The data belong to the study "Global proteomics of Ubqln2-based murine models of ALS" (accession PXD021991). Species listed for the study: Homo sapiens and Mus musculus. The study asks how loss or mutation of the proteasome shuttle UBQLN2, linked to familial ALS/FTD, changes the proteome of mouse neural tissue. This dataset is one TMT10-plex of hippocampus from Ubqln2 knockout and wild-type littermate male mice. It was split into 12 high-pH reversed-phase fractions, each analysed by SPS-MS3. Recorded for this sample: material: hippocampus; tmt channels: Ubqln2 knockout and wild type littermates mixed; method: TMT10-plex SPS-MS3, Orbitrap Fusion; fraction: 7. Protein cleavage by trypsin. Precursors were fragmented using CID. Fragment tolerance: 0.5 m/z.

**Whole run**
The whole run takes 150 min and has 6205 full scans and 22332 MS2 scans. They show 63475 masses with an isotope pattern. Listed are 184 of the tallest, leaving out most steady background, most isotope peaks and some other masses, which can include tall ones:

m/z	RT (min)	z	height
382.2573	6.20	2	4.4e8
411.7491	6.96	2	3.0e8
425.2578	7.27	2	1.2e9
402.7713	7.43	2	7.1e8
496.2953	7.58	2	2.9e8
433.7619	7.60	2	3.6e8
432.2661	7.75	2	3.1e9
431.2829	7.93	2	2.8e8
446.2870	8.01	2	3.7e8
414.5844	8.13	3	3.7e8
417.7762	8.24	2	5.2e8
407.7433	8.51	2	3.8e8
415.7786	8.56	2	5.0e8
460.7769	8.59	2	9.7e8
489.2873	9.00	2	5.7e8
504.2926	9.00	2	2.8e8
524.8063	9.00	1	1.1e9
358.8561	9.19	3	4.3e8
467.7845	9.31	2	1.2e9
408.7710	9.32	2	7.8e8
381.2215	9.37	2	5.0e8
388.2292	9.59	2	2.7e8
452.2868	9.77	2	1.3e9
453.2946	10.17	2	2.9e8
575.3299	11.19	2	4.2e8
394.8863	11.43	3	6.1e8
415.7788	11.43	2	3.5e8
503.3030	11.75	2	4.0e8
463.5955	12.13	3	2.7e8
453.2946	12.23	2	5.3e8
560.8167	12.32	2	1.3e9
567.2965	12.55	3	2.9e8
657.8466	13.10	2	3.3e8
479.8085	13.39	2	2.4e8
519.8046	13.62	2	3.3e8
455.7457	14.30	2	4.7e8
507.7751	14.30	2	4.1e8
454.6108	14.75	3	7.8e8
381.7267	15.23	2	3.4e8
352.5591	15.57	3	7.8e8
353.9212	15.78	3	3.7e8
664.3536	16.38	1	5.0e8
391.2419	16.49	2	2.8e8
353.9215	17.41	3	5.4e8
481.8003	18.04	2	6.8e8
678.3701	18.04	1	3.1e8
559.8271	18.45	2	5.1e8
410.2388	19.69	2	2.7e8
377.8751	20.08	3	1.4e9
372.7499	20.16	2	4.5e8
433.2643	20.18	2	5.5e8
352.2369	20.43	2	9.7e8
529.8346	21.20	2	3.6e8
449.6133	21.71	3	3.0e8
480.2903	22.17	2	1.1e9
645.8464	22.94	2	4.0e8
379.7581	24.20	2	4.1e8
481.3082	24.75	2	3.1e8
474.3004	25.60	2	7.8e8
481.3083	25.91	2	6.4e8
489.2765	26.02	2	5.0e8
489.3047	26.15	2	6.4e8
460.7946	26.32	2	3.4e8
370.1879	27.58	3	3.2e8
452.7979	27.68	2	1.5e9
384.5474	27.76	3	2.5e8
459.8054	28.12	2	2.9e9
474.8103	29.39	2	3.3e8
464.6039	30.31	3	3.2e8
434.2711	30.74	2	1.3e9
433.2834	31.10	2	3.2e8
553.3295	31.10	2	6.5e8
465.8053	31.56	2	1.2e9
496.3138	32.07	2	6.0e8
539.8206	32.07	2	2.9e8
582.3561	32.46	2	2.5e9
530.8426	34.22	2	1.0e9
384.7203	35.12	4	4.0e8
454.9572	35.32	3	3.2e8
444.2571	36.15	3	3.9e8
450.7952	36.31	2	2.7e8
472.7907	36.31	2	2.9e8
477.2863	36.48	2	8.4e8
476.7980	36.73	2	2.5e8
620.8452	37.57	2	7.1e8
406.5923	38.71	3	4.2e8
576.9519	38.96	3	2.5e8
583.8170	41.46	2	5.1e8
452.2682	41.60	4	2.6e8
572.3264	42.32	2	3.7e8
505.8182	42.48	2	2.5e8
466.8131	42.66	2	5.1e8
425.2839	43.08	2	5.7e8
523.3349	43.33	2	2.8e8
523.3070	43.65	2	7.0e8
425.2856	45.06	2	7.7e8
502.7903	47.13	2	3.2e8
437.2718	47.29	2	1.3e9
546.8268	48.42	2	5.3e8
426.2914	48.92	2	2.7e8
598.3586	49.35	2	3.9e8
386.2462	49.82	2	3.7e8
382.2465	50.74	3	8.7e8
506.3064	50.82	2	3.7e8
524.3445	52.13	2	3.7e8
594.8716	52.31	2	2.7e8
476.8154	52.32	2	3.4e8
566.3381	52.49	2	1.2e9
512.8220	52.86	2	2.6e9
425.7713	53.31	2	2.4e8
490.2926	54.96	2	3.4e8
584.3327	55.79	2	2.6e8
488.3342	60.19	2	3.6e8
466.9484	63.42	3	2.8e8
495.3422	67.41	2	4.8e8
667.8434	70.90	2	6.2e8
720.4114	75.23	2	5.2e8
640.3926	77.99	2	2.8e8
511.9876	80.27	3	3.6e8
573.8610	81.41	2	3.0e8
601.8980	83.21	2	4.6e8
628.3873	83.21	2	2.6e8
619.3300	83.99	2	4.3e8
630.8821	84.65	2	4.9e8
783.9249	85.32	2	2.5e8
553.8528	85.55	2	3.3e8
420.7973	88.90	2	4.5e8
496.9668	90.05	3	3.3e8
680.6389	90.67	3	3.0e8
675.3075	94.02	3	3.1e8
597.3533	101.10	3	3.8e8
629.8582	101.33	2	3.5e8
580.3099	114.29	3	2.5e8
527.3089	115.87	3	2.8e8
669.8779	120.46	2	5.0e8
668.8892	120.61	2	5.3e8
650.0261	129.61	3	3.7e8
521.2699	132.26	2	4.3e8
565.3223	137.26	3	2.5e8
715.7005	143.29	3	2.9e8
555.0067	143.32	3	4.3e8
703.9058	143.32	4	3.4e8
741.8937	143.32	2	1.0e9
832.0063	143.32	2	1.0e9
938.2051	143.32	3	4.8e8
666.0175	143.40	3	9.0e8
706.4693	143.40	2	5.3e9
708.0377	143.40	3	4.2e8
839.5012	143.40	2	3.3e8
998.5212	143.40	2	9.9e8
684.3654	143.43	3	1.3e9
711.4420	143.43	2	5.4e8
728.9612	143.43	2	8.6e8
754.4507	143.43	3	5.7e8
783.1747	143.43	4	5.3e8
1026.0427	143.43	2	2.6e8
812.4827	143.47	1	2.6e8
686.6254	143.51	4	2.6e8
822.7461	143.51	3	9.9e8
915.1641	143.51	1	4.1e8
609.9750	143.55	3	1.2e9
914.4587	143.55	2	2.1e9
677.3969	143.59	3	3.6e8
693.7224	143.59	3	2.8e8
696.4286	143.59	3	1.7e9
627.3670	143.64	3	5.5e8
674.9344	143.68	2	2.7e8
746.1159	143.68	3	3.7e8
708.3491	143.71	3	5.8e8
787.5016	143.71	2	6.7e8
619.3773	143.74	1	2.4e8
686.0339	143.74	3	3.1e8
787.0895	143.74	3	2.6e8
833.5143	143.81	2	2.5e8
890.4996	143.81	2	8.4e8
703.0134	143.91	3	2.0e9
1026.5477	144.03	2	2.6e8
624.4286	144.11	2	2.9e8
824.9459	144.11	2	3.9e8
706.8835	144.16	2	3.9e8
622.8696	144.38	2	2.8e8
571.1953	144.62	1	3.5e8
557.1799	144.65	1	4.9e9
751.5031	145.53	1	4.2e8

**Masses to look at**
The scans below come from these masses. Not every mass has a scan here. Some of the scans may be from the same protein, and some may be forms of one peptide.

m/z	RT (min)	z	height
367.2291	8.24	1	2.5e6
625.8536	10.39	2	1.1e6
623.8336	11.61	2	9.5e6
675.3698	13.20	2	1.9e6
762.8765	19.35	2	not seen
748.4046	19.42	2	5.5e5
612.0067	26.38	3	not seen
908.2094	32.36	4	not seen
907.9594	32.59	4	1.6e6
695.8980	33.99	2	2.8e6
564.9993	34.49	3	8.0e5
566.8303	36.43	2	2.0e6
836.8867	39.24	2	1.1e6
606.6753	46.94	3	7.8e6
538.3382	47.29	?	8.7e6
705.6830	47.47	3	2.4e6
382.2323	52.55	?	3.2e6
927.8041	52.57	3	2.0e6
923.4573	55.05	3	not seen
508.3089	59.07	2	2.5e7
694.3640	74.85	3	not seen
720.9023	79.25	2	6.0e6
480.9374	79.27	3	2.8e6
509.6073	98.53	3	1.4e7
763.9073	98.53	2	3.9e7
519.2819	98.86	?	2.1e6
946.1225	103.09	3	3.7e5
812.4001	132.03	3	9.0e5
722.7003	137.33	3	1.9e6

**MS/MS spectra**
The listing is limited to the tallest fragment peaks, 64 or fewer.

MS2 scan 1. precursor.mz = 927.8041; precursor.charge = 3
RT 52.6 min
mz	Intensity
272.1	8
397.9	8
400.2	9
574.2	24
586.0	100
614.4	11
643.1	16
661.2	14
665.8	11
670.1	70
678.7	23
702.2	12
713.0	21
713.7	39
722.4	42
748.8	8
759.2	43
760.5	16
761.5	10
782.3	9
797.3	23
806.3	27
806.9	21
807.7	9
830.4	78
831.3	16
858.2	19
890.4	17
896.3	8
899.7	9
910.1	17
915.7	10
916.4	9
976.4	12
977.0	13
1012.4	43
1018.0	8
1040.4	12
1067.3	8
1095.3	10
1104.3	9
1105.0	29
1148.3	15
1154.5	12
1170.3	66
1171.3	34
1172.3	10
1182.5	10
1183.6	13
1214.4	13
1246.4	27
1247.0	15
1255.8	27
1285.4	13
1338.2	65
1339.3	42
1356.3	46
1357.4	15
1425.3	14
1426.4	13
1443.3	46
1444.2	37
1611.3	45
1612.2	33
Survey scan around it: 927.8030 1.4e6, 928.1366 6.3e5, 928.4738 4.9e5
Sequence: (ac)-ASGSAGK(tmt)PTGEAASPAPGSAVGGASSQPR (near certain, 99%)
Peak assignments: 272.1 -> y2, 397.9 -> b5-18, 400.2 -> y3, 574.2 -> y5, 586.0 -> y13^2, 643.1 -> b12^2, 670.1 -> y15^2, 678.7 -> b13^2, 702.2 -> y7, 713.0 -> y16^2 or b14-18^2, 722.4 -> b14^2, 748.8 -> y17^2, 759.2 -> y8, 797.3 -> b16-18^2, 806.3 -> b16^2, 830.4 -> b7, 831.3 -> b7 iso1, 858.2 -> y9, 976.4 -> y22^2, 1012.4 -> b21^2, 1040.4 -> b22^2, 1067.3 -> b10-18, 1105.0 -> b24^2, 1148.3 -> b25^2, 1170.3 -> y13, 1171.3 -> y13 iso1, 1182.5 -> b26-18^2, 1183.6 -> y24^2, 1214.4 -> b11, 1246.4 -> b27-18^2, 1255.8 -> b27^2, 1285.4 -> b12, 1356.3 -> b13, 1357.4 -> b13 iso1, 1425.3 -> y16, 1426.4 -> y16 iso1

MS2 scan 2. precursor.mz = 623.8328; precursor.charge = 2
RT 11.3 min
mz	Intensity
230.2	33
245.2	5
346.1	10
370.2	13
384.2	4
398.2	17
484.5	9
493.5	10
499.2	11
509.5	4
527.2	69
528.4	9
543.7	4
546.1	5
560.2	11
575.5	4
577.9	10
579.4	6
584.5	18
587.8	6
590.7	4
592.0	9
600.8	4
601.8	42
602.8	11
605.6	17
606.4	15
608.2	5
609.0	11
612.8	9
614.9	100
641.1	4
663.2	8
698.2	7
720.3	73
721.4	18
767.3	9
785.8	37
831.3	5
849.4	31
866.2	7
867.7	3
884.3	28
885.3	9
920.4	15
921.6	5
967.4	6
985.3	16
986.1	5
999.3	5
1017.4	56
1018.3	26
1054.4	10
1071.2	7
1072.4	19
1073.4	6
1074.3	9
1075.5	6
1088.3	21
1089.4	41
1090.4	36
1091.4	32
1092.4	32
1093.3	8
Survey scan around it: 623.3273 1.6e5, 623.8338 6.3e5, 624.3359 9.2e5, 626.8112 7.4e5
Sequence: (tmt)-PAEGGGSVTSR (near certain, 99%)
Peak assignments: 346.1 -> y3-17, 370.2 -> a2, 398.2 -> b2, 499.2 -> a3, 527.2 -> b3, 528.4 -> b3 iso1, 614.9 -> prec-18^2, 641.1 -> b5, 663.2 -> y7, 698.2 -> b6, 720.3 -> y8, 721.4 -> y8 iso1, 767.3 -> b7-18, 831.3 -> y9-18, 849.4 -> y9, 884.3 -> b8, 885.3 -> b8 iso1, 920.4 -> y10, 967.4 -> b9-18, 985.3 -> b9, 986.1 -> b9 iso1, 1054.4 -> b10-18, 1072.4 -> b10, 1073.4 -> b10 iso1

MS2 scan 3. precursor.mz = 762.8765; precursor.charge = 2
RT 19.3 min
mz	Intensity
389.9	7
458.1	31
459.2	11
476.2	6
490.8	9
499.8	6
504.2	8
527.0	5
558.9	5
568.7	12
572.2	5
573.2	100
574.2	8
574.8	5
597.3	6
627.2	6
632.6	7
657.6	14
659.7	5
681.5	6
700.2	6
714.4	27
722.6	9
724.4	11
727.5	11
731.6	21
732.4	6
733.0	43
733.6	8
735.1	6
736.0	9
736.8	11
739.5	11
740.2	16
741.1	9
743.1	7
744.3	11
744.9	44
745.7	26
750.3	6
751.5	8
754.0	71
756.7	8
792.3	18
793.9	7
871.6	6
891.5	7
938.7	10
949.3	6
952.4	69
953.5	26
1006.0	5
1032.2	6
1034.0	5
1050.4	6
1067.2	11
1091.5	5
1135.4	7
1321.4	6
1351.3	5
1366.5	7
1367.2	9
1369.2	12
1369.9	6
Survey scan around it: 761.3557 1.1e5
Sequence: (tmt)-LDDC(cam)PPAHTNR (very likely, 85%)
Peak assignments: 458.1 -> b2, 459.2 -> b2 iso1, 527.0 -> y4, 573.2 -> b3, 574.2 -> b3 iso1, 733.0 -> b4, 754.0 -> prec-18^2, 792.3 -> y7, 952.4 -> y8, 953.5 -> y8 iso1, 1050.4 -> y9-17, 1067.2 -> y9, 1135.4 -> b8

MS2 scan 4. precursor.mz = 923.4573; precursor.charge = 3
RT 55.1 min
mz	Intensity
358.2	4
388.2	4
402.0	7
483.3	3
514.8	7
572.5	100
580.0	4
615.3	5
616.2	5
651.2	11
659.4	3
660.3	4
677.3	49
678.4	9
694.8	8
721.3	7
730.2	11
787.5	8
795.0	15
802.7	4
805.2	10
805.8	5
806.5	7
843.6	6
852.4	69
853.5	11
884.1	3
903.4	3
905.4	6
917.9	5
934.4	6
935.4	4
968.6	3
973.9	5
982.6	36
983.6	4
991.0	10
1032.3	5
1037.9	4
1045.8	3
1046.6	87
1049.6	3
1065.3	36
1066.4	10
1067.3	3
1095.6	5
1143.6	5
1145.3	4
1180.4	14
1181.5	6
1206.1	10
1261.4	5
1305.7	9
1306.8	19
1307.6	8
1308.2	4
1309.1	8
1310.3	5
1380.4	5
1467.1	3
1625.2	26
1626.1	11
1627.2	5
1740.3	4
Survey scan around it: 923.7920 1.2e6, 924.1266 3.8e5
Sequence: (tmt)-QSK(tmt)PEDSASAEDMEQPPGPGPR (near certain, 99%)
Peak assignments: 358.2 -> b1, 514.8 -> b5^2, 572.5 -> b6^2, 580.0 -> y6, 651.2 -> b8^2, 660.3 -> y7-17, 677.3 -> y7, 678.4 -> y7 iso1, 694.8 -> b9^2, 730.2 -> b10^2, 795.0 -> b11^2, 805.2 -> y8, 852.4 -> b12^2, 917.9 -> b13^2, 934.4 -> y9, 982.6 -> b14^2, 1046.6 -> b15^2, 1065.3 -> y10, 1066.4 -> y10 iso1, 1180.4 -> y11, 1181.5 -> y11 iso1, 1206.1 -> y21^2, 1380.4 -> y13

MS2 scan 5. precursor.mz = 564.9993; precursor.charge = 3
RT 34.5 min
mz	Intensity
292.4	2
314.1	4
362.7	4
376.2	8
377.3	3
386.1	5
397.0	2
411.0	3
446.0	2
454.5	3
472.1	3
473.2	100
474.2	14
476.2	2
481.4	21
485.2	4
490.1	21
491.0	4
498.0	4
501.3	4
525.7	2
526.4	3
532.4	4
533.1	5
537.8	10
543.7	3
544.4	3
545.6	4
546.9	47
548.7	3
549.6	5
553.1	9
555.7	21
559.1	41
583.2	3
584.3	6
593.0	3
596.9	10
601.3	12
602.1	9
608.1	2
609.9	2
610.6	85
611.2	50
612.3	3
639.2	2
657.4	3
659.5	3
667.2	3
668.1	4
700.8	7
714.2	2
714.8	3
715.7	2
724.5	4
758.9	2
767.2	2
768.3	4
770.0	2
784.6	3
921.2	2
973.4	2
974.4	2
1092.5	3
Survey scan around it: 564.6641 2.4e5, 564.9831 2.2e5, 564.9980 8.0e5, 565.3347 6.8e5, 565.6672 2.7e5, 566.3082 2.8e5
Sequence: (tmt)-QAHTGPSALQPK(tmt) (near certain, 99%)
Peak assignments: 376.2 -> y1, 377.3 -> y1 iso1, 473.2 -> y2, 474.2 -> y2 iso1, 481.4 -> b8-18^2, 490.1 -> b8^2, 537.8 -> b9-18^2, 546.9 -> b9^2, 555.7 -> y9-18^2 or y9-17^2, 559.1 -> prec-18^3, 584.3 -> y3-17, 601.3 -> y3, 610.6 -> b10^2, 667.2 -> b4, 1092.5 -> b9

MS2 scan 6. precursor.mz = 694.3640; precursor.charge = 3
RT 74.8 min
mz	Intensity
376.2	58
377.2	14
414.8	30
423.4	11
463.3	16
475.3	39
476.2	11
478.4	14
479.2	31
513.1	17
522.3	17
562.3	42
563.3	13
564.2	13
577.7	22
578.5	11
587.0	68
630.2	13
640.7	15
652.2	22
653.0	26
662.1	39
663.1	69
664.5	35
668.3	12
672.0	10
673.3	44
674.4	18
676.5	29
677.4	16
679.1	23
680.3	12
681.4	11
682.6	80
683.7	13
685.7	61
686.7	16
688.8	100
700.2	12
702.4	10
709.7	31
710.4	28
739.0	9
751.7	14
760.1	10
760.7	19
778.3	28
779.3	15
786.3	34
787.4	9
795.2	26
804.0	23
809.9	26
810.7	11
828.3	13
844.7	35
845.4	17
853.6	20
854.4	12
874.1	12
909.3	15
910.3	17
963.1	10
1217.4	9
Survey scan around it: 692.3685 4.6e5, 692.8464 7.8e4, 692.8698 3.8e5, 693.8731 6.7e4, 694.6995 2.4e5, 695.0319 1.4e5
Sequence: (tmt)-FSVHQQSEMDTSVK(tmt) (near certain, 99%)
Peak assignments: 376.2 -> y1, 414.8 -> b5^2, 475.3 -> y2, 476.2 -> y2 iso1, 479.2 -> b6^2, 522.3 -> b7^2, 562.3 -> y3, 577.7 -> b8-18^2, 587.0 -> b8^2, 652.2 -> b9^2, 663.1 -> y4, 709.7 -> b10^2, 760.1 -> y11^2 or b11^2, 778.3 -> y5, 779.3 -> y5 iso1, 804.0 -> b12^2, 828.3 -> b5, 853.6 -> b13^2, 909.3 -> y6

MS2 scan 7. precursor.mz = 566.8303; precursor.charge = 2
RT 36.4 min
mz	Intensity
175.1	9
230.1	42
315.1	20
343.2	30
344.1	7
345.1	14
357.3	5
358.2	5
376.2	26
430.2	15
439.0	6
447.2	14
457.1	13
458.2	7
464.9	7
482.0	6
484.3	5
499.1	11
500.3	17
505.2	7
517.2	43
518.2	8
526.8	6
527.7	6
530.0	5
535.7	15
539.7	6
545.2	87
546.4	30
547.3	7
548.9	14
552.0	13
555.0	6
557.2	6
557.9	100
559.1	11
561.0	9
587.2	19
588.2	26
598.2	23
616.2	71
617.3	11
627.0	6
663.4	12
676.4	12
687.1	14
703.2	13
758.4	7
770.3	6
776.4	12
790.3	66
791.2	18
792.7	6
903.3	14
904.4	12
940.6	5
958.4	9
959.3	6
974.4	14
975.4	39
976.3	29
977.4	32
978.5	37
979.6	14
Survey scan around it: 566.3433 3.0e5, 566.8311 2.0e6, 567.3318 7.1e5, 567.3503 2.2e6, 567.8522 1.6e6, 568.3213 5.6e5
Sequence: (tmt)-ISSVPGTSR (near certain, 98%)
Peak assignments: 175.1 -> y1, 315.1 -> a1, 343.2 -> b1, 345.1 -> y3-18, 430.2 -> b2, 499.1 -> b3-18 or y5-18, 517.2 -> y5 or b3, 557.9 -> prec-18^2, 598.2 -> b4-18 or y6-18, 616.2 -> y6, 617.3 -> y6 iso1, 703.2 -> y7, 770.3 -> b6, 790.3 -> y8, 791.2 -> y8 iso1, 958.4 -> b8, 959.3 -> b8 iso1

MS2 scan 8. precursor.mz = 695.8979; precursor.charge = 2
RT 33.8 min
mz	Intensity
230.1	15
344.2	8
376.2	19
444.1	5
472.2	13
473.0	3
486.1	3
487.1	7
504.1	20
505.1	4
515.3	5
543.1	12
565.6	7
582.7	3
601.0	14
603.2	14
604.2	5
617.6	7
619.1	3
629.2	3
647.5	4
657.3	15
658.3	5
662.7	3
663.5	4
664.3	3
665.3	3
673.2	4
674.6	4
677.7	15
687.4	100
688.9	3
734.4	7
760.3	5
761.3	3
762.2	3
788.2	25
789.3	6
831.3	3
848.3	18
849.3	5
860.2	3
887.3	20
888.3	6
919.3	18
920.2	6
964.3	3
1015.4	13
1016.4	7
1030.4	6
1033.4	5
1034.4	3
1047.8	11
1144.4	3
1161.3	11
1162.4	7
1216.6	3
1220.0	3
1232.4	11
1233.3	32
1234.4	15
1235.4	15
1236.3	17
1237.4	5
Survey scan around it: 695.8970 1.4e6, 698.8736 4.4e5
Sequence: (tmt)-NQANMVQK(tmt) (near certain, 99%)
Peak assignments: 344.2 -> b1, 376.2 -> y1, 444.1 -> a2, 472.2 -> b2, 473.0 -> b2 iso1, 486.1 -> y2-18, 504.1 -> y2, 505.1 -> y2 iso1, 543.1 -> b3, 603.2 -> y3, 604.2 -> y3 iso1, 629.2 -> a4, 657.3 -> b4, 658.3 -> b4 iso1, 734.4 -> y4, 760.3 -> a5, 788.2 -> b5, 789.3 -> b5 iso1, 831.3 -> y5-17, 848.3 -> y5, 849.3 -> y5 iso1, 887.3 -> b6, 888.3 -> b6 iso1, 919.3 -> y6, 920.2 -> y6 iso1, 1015.4 -> b7, 1016.4 -> b7 iso1, 1030.4 -> y7-17

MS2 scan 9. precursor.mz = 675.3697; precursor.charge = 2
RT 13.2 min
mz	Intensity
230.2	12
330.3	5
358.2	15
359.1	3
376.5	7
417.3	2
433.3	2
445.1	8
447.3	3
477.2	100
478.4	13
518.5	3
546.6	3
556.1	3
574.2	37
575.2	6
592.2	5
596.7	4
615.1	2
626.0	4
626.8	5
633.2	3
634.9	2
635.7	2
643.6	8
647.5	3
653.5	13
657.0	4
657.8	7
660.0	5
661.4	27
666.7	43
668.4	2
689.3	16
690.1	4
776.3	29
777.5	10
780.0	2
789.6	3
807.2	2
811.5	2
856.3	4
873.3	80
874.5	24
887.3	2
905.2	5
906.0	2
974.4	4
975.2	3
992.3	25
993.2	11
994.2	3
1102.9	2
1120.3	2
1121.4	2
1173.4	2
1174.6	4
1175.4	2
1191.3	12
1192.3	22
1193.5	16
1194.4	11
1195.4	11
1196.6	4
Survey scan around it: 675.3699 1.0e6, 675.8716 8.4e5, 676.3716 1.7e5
Sequence: (tmt)-QSESPDTK(tmt) (near certain, 99%)
Peak assignments: 330.3 -> a1, 358.2 -> b1, 445.1 -> b2, 477.2 -> y2, 478.4 -> y2 iso1, 556.1 -> b3-18, 574.2 -> b3, 592.2 -> y3, 633.2 -> a4, 661.4 -> b4, 666.7 -> prec-18^2, 689.3 -> y4, 690.1 -> y4 iso1, 776.3 -> y5, 856.3 -> b6-17, 873.3 -> b6, 874.5 -> b6 iso1, 887.3 -> y6-18, 992.3 -> y7, 993.2 -> y7 iso1

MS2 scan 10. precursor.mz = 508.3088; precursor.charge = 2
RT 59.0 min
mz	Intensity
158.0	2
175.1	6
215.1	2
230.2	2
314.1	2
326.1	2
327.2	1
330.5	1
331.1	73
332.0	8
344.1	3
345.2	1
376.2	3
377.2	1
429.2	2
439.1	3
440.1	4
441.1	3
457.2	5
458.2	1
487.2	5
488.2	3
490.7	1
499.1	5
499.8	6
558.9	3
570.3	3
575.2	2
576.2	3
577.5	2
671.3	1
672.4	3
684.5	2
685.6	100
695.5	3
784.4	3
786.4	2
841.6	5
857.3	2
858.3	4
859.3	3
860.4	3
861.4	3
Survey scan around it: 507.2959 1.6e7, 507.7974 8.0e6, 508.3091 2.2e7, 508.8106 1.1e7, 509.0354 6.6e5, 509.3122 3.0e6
Sequence: (tmt)-NIIDVGR (near certain, 99%)
Peak assignments: 158.0 -> y1-17, 175.1 -> y1, 314.1 -> y3-17, 331.1 -> y3, 344.1 -> b1, 440.1 -> b2-17, 457.2 -> b2, 458.2 -> b2 iso1, 570.3 -> b3, 672.4 -> y6, 685.6 -> b4, 784.4 -> b5, 841.6 -> b6

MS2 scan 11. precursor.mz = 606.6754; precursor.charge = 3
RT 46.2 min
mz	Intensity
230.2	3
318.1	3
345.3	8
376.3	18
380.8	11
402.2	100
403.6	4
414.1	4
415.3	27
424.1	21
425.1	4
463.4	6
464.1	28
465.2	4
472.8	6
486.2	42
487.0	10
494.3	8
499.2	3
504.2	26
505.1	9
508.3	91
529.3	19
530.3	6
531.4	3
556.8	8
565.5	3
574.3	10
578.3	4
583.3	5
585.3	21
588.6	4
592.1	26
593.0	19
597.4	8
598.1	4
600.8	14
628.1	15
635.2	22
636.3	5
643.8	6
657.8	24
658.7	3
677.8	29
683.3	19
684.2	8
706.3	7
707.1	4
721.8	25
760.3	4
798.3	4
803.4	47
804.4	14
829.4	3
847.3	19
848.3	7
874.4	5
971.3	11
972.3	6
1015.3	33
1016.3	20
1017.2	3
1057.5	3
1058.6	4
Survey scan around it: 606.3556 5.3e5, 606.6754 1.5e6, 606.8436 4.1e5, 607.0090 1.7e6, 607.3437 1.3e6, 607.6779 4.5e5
Sequence: (tmt)-PHPQASPAPAMQK(tmt) (near certain, 99%)
Peak assignments: 318.1 -> y3^2, 376.3 -> y1, 380.8 -> b5^2, 402.2 -> y5^2, 415.3 -> b6-18^2, 424.1 -> b6^2, 464.1 -> b2, 465.2 -> b2 iso1, 472.8 -> b7^2, 486.2 -> y7^2 or y2-18, 504.2 -> y2, 505.1 -> y2 iso1, 508.3 -> b8^2, 592.1 -> b10^2, 600.8 -> prec-18^3, 635.2 -> y3, 636.3 -> y3 iso1, 657.8 -> b11^2, 677.8 -> y11^2, 706.3 -> y4, 707.1 -> y4 iso1, 721.8 -> b12^2, 760.3 -> b5, 803.4 -> y5, 804.4 -> y5 iso1, 829.4 -> b6-18, 847.3 -> b6, 848.3 -> b6 iso1, 874.4 -> y6, 971.3 -> y7, 972.3 -> y7 iso1, 1015.3 -> b8, 1016.3 -> b8 iso1, 1058.6 -> y8

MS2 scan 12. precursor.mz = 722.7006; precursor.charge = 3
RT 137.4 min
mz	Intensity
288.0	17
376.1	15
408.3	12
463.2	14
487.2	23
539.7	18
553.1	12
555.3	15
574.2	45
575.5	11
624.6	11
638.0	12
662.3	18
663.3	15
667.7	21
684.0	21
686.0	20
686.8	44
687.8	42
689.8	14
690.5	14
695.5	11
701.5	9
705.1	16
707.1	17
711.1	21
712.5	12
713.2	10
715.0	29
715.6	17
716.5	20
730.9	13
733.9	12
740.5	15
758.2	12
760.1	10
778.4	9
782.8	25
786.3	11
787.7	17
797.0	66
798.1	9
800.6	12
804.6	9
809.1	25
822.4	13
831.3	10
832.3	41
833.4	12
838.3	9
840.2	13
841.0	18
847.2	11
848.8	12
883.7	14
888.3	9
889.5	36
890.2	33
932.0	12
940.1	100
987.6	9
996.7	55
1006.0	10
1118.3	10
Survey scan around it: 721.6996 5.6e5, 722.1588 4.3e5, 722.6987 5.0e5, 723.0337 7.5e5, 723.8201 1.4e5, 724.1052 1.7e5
Sequence: (tmt)-NSAC(cam)AVSEGC(cam)TLLSQALR (near certain, 99%)
Peak assignments: 288.0 -> y2, 487.2 -> y4, 553.1 -> b9^2, 574.2 -> y5, 662.3 -> b4, 667.7 -> y12^2, 684.0 -> b11^2, 740.5 -> b12^2, 797.0 -> b13^2, 832.3 -> b6, 833.4 -> b6 iso1, 840.2 -> b14^2, 940.1 -> b16^2, 996.7 -> b17^2, 1118.3 -> y10

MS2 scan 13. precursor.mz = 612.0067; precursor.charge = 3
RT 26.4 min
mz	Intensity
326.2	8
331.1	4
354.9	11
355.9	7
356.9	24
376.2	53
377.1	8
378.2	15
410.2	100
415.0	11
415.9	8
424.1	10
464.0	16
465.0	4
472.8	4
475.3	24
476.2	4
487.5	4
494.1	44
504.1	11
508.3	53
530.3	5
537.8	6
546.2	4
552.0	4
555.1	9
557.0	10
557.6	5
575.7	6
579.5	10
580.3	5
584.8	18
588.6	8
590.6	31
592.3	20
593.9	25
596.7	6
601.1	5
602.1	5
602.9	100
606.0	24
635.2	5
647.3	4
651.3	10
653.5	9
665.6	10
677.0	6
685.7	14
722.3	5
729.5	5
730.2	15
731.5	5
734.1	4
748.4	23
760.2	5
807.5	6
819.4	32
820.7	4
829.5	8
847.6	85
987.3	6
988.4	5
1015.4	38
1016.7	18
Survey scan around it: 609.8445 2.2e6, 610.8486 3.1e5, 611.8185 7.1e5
Relative to scan 11, the neutral mass is about 15.99 Da heavier. The peaks in common include scan 11's b6^2, b7^2, b8, b8^2, b10^2, y1 and y2. Shifted by that mass, divided by the ion's charge: scan 11's b11^2 to 665.6, b12^2 to 730.2, y3 to 651.3, y4 to 722.3, y5 to 819.4.
Sequence: (tmt)-PHPQASPAPAM(ox)QK(tmt) (near certain, 99%)
Peak assignments: 376.2 -> y1, 377.1 -> y1 iso1, 410.2 -> y5^2, 424.1 -> b6^2, 472.8 -> b7^2, 494.1 -> y7^2, 504.1 -> y2, 508.3 -> b8^2, 537.8 -> y8^2, 557.0 -> b9^2, 592.3 -> b10^2, 606.0 -> prec-18^3, 651.3 -> y3, 665.6 -> b11^2, 685.7 -> y11^2, 722.3 -> y4, 730.2 -> b12^2, 819.4 -> y5, 987.3 -> y7, 1015.4 -> b8

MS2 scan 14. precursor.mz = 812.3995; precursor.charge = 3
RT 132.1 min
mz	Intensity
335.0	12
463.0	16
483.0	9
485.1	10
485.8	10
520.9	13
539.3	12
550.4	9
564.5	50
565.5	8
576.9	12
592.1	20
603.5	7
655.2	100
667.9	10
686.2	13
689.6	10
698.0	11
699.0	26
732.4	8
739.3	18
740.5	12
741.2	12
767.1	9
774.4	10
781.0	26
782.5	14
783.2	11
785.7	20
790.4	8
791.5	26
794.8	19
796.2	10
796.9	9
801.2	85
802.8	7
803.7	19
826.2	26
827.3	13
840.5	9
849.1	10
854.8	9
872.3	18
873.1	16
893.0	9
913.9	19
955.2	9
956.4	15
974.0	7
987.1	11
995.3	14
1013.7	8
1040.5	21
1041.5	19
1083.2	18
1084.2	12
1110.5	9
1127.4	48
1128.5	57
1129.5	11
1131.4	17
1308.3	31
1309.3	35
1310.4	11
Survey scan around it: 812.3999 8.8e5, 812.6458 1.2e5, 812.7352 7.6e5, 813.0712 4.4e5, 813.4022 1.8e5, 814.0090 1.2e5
Sequence: (tmt)-PVLFEGPASPGAGAESFEQC(cam)R (near certain, 99%)
Peak assignments: 335.0 -> y2, 463.0 -> y3, 539.3 -> b3, 592.1 -> y4, 603.5 -> b10-18^2, 655.2 -> y12^2, 667.9 -> b12-18^2, 686.2 -> b4, 698.0 -> y13^2, 739.3 -> y5, 741.2 -> b14^2, 782.5 -> y15^2, 826.2 -> y6, 827.3 -> y6 iso1, 849.1 -> b16^2, 872.3 -> b6, 955.2 -> y7, 987.1 -> b18^2, 1040.5 -> b8, 1083.2 -> y9, 1084.2 -> y9 iso1, 1127.4 -> b9, 1308.3 -> y12

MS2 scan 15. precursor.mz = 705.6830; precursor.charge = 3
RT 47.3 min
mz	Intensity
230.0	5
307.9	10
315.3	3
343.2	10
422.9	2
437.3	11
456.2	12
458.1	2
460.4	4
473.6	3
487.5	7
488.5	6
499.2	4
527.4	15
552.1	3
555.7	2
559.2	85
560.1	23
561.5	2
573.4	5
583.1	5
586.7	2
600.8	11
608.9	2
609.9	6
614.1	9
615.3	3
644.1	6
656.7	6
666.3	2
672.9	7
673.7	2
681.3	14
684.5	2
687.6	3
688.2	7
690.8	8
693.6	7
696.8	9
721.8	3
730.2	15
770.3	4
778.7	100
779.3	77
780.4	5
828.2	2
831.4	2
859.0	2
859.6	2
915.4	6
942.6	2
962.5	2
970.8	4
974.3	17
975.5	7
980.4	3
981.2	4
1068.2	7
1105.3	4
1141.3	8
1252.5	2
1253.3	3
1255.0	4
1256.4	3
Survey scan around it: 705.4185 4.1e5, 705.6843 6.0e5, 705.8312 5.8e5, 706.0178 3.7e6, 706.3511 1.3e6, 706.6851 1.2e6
Sequence: (tmt)-LRDAC(cam)EPESGPDPSTVR (near certain, 99%)
Peak assignments: 307.9 -> b3^2, 343.2 -> b1 or b4^2, 458.1 -> y9^2, 499.2 -> b2, 527.4 -> b7-18^2, 559.2 -> y5, 560.1 -> y5 iso1, 600.8 -> b8^2, 614.1 -> b3, 615.3 -> b3 iso1, 644.1 -> b9^2, 672.9 -> b10^2, 778.7 -> b12^2, 915.4 -> y9, 970.8 -> b16^2, 974.3 -> b6, 975.5 -> b6 iso1, 1141.3 -> y11

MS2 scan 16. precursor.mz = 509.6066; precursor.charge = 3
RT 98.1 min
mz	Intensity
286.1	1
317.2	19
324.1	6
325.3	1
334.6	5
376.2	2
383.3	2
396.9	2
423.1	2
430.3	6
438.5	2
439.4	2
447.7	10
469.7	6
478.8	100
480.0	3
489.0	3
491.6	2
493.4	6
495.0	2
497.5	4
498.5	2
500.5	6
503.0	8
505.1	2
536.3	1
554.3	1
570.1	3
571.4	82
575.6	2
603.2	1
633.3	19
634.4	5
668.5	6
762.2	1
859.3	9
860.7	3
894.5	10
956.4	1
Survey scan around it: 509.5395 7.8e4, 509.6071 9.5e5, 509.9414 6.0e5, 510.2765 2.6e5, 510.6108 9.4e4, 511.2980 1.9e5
Sequence: (tmt)-DPEPPEPLTFR (near certain, 99%)
Peak assignments: 317.2 -> y5^2 or a1, 383.3 -> b5^2, 430.3 -> y7^2, 447.7 -> b6^2, 478.8 -> y8^2, 571.4 -> b3, 633.3 -> y5, 634.4 -> y5 iso1, 668.5 -> b4, 859.3 -> y7, 894.5 -> b6

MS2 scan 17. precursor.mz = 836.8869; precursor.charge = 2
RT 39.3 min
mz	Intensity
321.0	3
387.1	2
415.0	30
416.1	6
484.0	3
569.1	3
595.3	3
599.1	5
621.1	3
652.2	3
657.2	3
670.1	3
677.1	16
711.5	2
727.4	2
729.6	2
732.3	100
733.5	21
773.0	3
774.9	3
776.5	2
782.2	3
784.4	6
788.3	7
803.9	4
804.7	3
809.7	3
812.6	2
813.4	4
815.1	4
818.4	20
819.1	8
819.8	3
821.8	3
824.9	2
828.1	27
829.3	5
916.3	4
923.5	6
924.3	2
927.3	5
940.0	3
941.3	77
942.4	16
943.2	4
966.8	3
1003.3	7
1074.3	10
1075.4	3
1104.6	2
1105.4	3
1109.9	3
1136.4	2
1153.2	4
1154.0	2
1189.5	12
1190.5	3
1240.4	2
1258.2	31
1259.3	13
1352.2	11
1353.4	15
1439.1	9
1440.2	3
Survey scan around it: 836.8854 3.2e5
Sequence: (tmt)-GQPGYPSSADYSQS (near certain, 99%)
Peak assignments: 321.0 -> y3, 387.1 -> a2, 415.0 -> b2, 416.1 -> b2 iso1, 484.0 -> y4, 569.1 -> b4, 599.1 -> y5, 652.2 -> y6-18, 670.1 -> y6, 732.3 -> b5, 916.3 -> b7, 941.3 -> y9, 942.4 -> y9 iso1, 1003.3 -> b8, 1074.3 -> b9, 1075.4 -> b9 iso1, 1189.5 -> b10, 1190.5 -> b10 iso1, 1240.4 -> y12-18, 1258.2 -> y12, 1259.3 -> y12 iso1, 1352.2 -> b11

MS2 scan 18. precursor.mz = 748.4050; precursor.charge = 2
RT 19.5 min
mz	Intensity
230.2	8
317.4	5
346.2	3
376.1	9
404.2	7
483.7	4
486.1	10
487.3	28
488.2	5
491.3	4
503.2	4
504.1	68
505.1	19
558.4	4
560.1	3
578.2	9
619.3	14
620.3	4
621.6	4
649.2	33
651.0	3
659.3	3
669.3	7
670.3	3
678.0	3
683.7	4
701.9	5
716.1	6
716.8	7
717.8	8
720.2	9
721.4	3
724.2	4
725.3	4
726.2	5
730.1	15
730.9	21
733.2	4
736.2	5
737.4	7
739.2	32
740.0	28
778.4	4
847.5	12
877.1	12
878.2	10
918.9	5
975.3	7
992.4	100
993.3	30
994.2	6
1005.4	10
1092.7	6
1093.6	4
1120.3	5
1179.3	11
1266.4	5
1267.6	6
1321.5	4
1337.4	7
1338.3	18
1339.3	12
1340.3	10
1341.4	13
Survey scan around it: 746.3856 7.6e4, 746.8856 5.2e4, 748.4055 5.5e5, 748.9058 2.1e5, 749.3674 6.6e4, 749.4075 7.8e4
Sequence: (tmt)-SSSSAVEDQK(tmt) (near certain, 99%)
Peak assignments: 376.1 -> y1 or a2, 404.2 -> b2, 486.1 -> y2-18, 487.3 -> y2-17, 488.2 -> y2-17 iso1, 491.3 -> b3, 503.2 -> y7^2, 504.1 -> y2, 505.1 -> y2 iso1, 560.1 -> b4-18, 578.2 -> b4, 619.3 -> y3, 620.3 -> y3 iso1, 649.2 -> b5, 720.2 -> a6, 730.1 -> b6-18 or y4-18, 739.2 -> prec-18^2, 847.5 -> y5, 877.1 -> b7, 992.4 -> b8, 993.3 -> b8 iso1, 1005.4 -> y7, 1120.3 -> b9, 1179.3 -> y9

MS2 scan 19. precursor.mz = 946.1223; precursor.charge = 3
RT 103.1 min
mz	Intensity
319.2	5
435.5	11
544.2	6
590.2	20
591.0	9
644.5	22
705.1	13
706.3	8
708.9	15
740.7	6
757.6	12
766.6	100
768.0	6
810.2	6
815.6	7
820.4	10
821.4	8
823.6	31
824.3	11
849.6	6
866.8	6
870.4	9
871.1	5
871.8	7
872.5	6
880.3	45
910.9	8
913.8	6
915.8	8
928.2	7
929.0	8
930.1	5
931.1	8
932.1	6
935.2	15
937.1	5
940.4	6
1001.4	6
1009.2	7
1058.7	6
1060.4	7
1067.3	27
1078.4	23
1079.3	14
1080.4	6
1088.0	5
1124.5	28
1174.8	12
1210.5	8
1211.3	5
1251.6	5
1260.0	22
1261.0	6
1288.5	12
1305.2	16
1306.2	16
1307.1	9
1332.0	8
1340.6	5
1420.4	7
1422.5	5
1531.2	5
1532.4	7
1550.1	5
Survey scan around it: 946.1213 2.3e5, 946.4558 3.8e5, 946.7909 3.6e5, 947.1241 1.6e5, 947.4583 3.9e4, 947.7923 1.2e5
Sequence: (tmt)-RQILEMSAEEDNLEEDDTAVSGR (near certain, 99%)
Peak assignments: 319.2 -> y3, 435.5 -> b5^2, 544.2 -> b7^2, 590.2 -> y6, 591.0 -> y6 iso1, 644.5 -> b9^2 or y12-18^2, 705.1 -> y7, 708.9 -> b10^2, 757.6 -> b11-18^2 or b11-17^2, 766.6 -> b11^2, 820.4 -> y8, 823.6 -> b12^2, 880.3 -> b13^2, 1060.4 -> y10-18, 1078.4 -> y10, 1079.3 -> y10 iso1, 1124.5 -> b17^2, 1174.8 -> b18^2, 1210.5 -> b19^2, 1260.0 -> b20^2, 1288.5 -> y12-17, 1420.4 -> y13

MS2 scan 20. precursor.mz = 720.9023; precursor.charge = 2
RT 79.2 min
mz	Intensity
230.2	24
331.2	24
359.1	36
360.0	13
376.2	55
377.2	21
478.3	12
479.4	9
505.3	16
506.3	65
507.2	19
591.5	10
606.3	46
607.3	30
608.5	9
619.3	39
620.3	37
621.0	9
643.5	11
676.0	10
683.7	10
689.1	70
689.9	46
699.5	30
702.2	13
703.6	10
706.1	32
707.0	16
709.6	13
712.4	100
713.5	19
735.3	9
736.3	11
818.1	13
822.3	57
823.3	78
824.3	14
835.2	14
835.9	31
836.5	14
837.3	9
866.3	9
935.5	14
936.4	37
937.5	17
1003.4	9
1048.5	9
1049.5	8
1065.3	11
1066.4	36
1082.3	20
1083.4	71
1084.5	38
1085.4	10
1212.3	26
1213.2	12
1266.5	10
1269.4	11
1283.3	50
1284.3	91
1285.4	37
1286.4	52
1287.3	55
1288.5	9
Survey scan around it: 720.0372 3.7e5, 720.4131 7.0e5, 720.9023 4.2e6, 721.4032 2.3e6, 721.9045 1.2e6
Sequence: (tmt)-Q(deam)FLSETEK(tmt) (near certain, 99%)
Peak assignments: 331.2 -> a1, 359.1 -> b1, 376.2 -> y1, 478.3 -> a2, 505.3 -> y2, 506.3 -> b2, 507.2 -> b2 iso1, 606.3 -> y3, 619.3 -> b3, 735.3 -> y4, 822.3 -> y5, 835.2 -> b5, 935.5 -> y6, 936.4 -> b6, 937.5 -> b6 iso1

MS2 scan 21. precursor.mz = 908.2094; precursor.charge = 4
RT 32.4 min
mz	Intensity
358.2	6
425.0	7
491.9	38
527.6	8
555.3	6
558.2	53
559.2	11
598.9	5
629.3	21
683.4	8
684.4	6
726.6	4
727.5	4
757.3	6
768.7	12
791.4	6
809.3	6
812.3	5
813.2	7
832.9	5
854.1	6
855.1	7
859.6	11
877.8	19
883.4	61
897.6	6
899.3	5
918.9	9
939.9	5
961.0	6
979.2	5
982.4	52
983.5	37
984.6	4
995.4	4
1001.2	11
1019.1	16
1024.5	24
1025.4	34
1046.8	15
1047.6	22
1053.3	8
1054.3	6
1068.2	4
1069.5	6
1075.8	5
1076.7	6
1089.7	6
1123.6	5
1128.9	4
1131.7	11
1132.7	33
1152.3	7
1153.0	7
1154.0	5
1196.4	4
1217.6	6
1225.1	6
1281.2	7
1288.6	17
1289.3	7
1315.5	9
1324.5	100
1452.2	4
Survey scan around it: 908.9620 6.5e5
Sequence: (tmt)-QPQTQQQQQQQQQQQGLGQQAPQQAPSQAR with an M+1 precursor (toss-up, 60%) / (tmt)-QPQTQQQQQQQQQQ(deam)QGLGQQAPQQAPSQAR (long shot, 10%)
Peak assignments, assuming the first: 358.2 -> b1, 491.9 -> y9^2, 527.6 -> y10^2, 555.3 -> a3, 558.2 -> y5, 559.2 -> y5 iso1, 629.3 -> y6, 757.3 -> y7, 768.7 -> y15^2, 812.3 -> b5, 832.9 -> y16^2, 918.9 -> b13^2, 961.0 -> y18^2, 982.4 -> y9, 983.5 -> y9 iso1, 1025.4 -> y19^2, 1046.8 -> b15^2, 1131.7 -> b17^2, 1153.0 -> y21^2, 1196.4 -> b8, 1281.2 -> y23^2, 1288.6 -> b20^2, 1315.5 -> b21-18^2 or b21-17^2, 1324.5 -> b9 or b21^2

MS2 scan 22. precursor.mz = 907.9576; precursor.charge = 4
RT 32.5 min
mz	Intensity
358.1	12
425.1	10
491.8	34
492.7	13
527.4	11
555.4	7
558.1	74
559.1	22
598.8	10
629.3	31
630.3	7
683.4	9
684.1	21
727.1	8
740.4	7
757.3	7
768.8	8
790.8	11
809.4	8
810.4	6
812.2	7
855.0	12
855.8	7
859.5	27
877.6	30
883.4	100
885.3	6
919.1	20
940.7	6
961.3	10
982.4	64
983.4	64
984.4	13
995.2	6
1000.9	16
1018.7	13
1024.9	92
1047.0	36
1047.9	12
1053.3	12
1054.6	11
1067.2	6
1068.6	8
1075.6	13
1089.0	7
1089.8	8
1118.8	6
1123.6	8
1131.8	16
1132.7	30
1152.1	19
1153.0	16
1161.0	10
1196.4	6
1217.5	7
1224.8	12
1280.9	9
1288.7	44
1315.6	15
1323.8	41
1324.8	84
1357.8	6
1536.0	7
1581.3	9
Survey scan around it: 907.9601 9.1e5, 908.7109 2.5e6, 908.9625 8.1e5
Sequence: (tmt)-QPQTQQQQQQQQQQQGLGQQAPQQAPSQAR (near certain, 99%)
Peak assignments: 358.1 -> b1, 491.8 -> y9^2, 527.4 -> y10^2, 555.4 -> a3, 558.1 -> y5, 559.1 -> y5 iso1, 598.8 -> b8^2, 629.3 -> y6, 630.3 -> y6 iso1, 684.1 -> b4 or y13^2, 757.3 -> y7, 768.8 -> y15^2, 812.2 -> b5, 855.0 -> b12^2, 885.3 -> y8, 919.1 -> b13^2, 940.7 -> b6, 961.3 -> y18^2, 982.4 -> y9, 1024.9 -> y19^2, 1047.0 -> b15^2, 1053.3 -> y10, 1068.6 -> b7, 1075.6 -> b16^2, 1089.0 -> y20^2, 1131.8 -> b17^2, 1161.0 -> b18^2, 1196.4 -> b8, 1217.5 -> y22^2, 1224.8 -> b19^2, 1280.9 -> y23^2, 1288.7 -> b20^2, 1323.8 -> b21^2

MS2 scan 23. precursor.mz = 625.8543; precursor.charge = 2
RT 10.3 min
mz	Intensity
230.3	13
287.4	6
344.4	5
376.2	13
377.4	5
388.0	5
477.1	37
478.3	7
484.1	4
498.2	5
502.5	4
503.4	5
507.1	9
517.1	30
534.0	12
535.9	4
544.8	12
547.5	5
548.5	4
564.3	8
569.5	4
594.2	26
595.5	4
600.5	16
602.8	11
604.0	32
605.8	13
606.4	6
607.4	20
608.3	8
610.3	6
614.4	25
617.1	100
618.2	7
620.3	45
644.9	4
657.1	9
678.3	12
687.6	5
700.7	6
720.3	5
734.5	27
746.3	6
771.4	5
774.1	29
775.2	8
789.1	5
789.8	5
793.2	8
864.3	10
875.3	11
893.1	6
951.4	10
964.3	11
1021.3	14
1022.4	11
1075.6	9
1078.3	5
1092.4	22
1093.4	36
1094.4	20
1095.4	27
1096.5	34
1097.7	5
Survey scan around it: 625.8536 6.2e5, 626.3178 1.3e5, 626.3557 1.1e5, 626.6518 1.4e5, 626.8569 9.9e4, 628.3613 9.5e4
Sequence: (tmt)-GTEQETK(tmt) (very likely, 95%)
Peak assignments: 376.2 -> y1, 388.0 -> b2, 477.1 -> y2, 478.3 -> y2 iso1, 517.1 -> b3, 617.1 -> prec-18^2, 774.1 -> b5, 775.2 -> b5 iso1, 875.3 -> b6, 964.3 -> y6

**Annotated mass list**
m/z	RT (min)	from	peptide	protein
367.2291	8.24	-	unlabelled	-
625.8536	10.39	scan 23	(tmt)-GTEQETK(tmt)	Dgki
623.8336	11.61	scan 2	(tmt)-PAEGGGSVTSR	Gad2
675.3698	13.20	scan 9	(tmt)-QSESPDTK(tmt)	Arhgap21
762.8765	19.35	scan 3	(tmt)-LDDC(cam)PPAHTNR	Arhgap21
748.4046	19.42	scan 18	(tmt)-SSSSAVEDQK(tmt)	Bsn
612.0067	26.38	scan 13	(tmt)-PHPQASPAPAM(ox)QK(tmt)	Bsn
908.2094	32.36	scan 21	(tmt)-QPQTQQQQQQQQQQQGLGQQAPQQAPSQAR with an M+1 precursor (uncertain)	Bsn, if the peptide is right
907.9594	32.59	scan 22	(tmt)-QPQTQQQQQQQQQQQGLGQQAPQQAPSQAR	Bsn
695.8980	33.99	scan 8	(tmt)-NQANMVQK(tmt)	Dgki
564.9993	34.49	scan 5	(tmt)-QAHTGPSALQPK(tmt)	Bsn
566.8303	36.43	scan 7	(tmt)-ISSVPGTSR	Bsn
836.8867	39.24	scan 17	(tmt)-GQPGYPSSADYSQS	Bsn
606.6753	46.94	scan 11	(tmt)-PHPQASPAPAMQK(tmt)	Bsn
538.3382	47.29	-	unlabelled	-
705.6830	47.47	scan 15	(tmt)-LRDAC(cam)EPESGPDPSTVR	Bsn
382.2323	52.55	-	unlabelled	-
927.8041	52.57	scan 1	(ac)-ASGSAGK(tmt)PTGEAASPAPGSAVGGASSQPR	Tlnrd1
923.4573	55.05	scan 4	(tmt)-QSK(tmt)PEDSASAEDMEQPPGPGPR	Gemin5
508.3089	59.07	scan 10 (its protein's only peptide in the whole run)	(tmt)-NIIDVGR	Mdp1 (rests on one peptide)
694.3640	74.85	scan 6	(tmt)-FSVHQQSEMDTSVK(tmt)	Itgav
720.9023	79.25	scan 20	(tmt)-Q(deam)FLSETEK(tmt)	Uchl1
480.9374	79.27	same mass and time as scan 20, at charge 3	(tmt)-Q(deam)FLSETEK(tmt)	Uchl1
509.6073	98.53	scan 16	(tmt)-DPEPPEPLTFR	Bsn
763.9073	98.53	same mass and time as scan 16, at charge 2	(tmt)-DPEPPEPLTFR	Bsn
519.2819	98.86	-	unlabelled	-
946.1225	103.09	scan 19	(tmt)-RQILEMSAEEDNLEEDDTAVSGR	Bsn
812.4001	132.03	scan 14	(tmt)-PVLFEGPASPGAGAESFEQC(cam)R	Tlnrd1
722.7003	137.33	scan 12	(tmt)-NSAC(cam)AVSEGC(cam)TLLSQALR	Tlnrd1

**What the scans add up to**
- Scans 1, 12 and 14: 3 peptides of Talin rod domain-containing protein 1 (Tlnrd1, Q9ERE8). These scans cover residues 2-30, 59-79 and 328-345 of its 362 residues.
- Scans 3 and 9: 2 peptides of Rho GTPase-activating protein 21 (Arhgap21, Q6DFV3). These scans cover residues 1143-1153 and 1933-1940 of its 1945 residues.
- Scans 5, 7, 11, 13, 15, 16, 17, 18, 19 and 22: 9 peptides of Protein bassoon (Bsn, O88737). These scans cover residues 765-774, 859-881, 1648-1656, 1951-1961, 2570-2586, 3690-3702, 3704-3717, 3736-3747 and 3784-3813 of its 3942 residues. Scan 21 may belong here too.
- Scans 8 and 23: 2 peptides of Diacylglycerol kinase iota (Dgki, D3YWQ0). These scans cover residues 349-355 and 692-699 of its 1050 residues.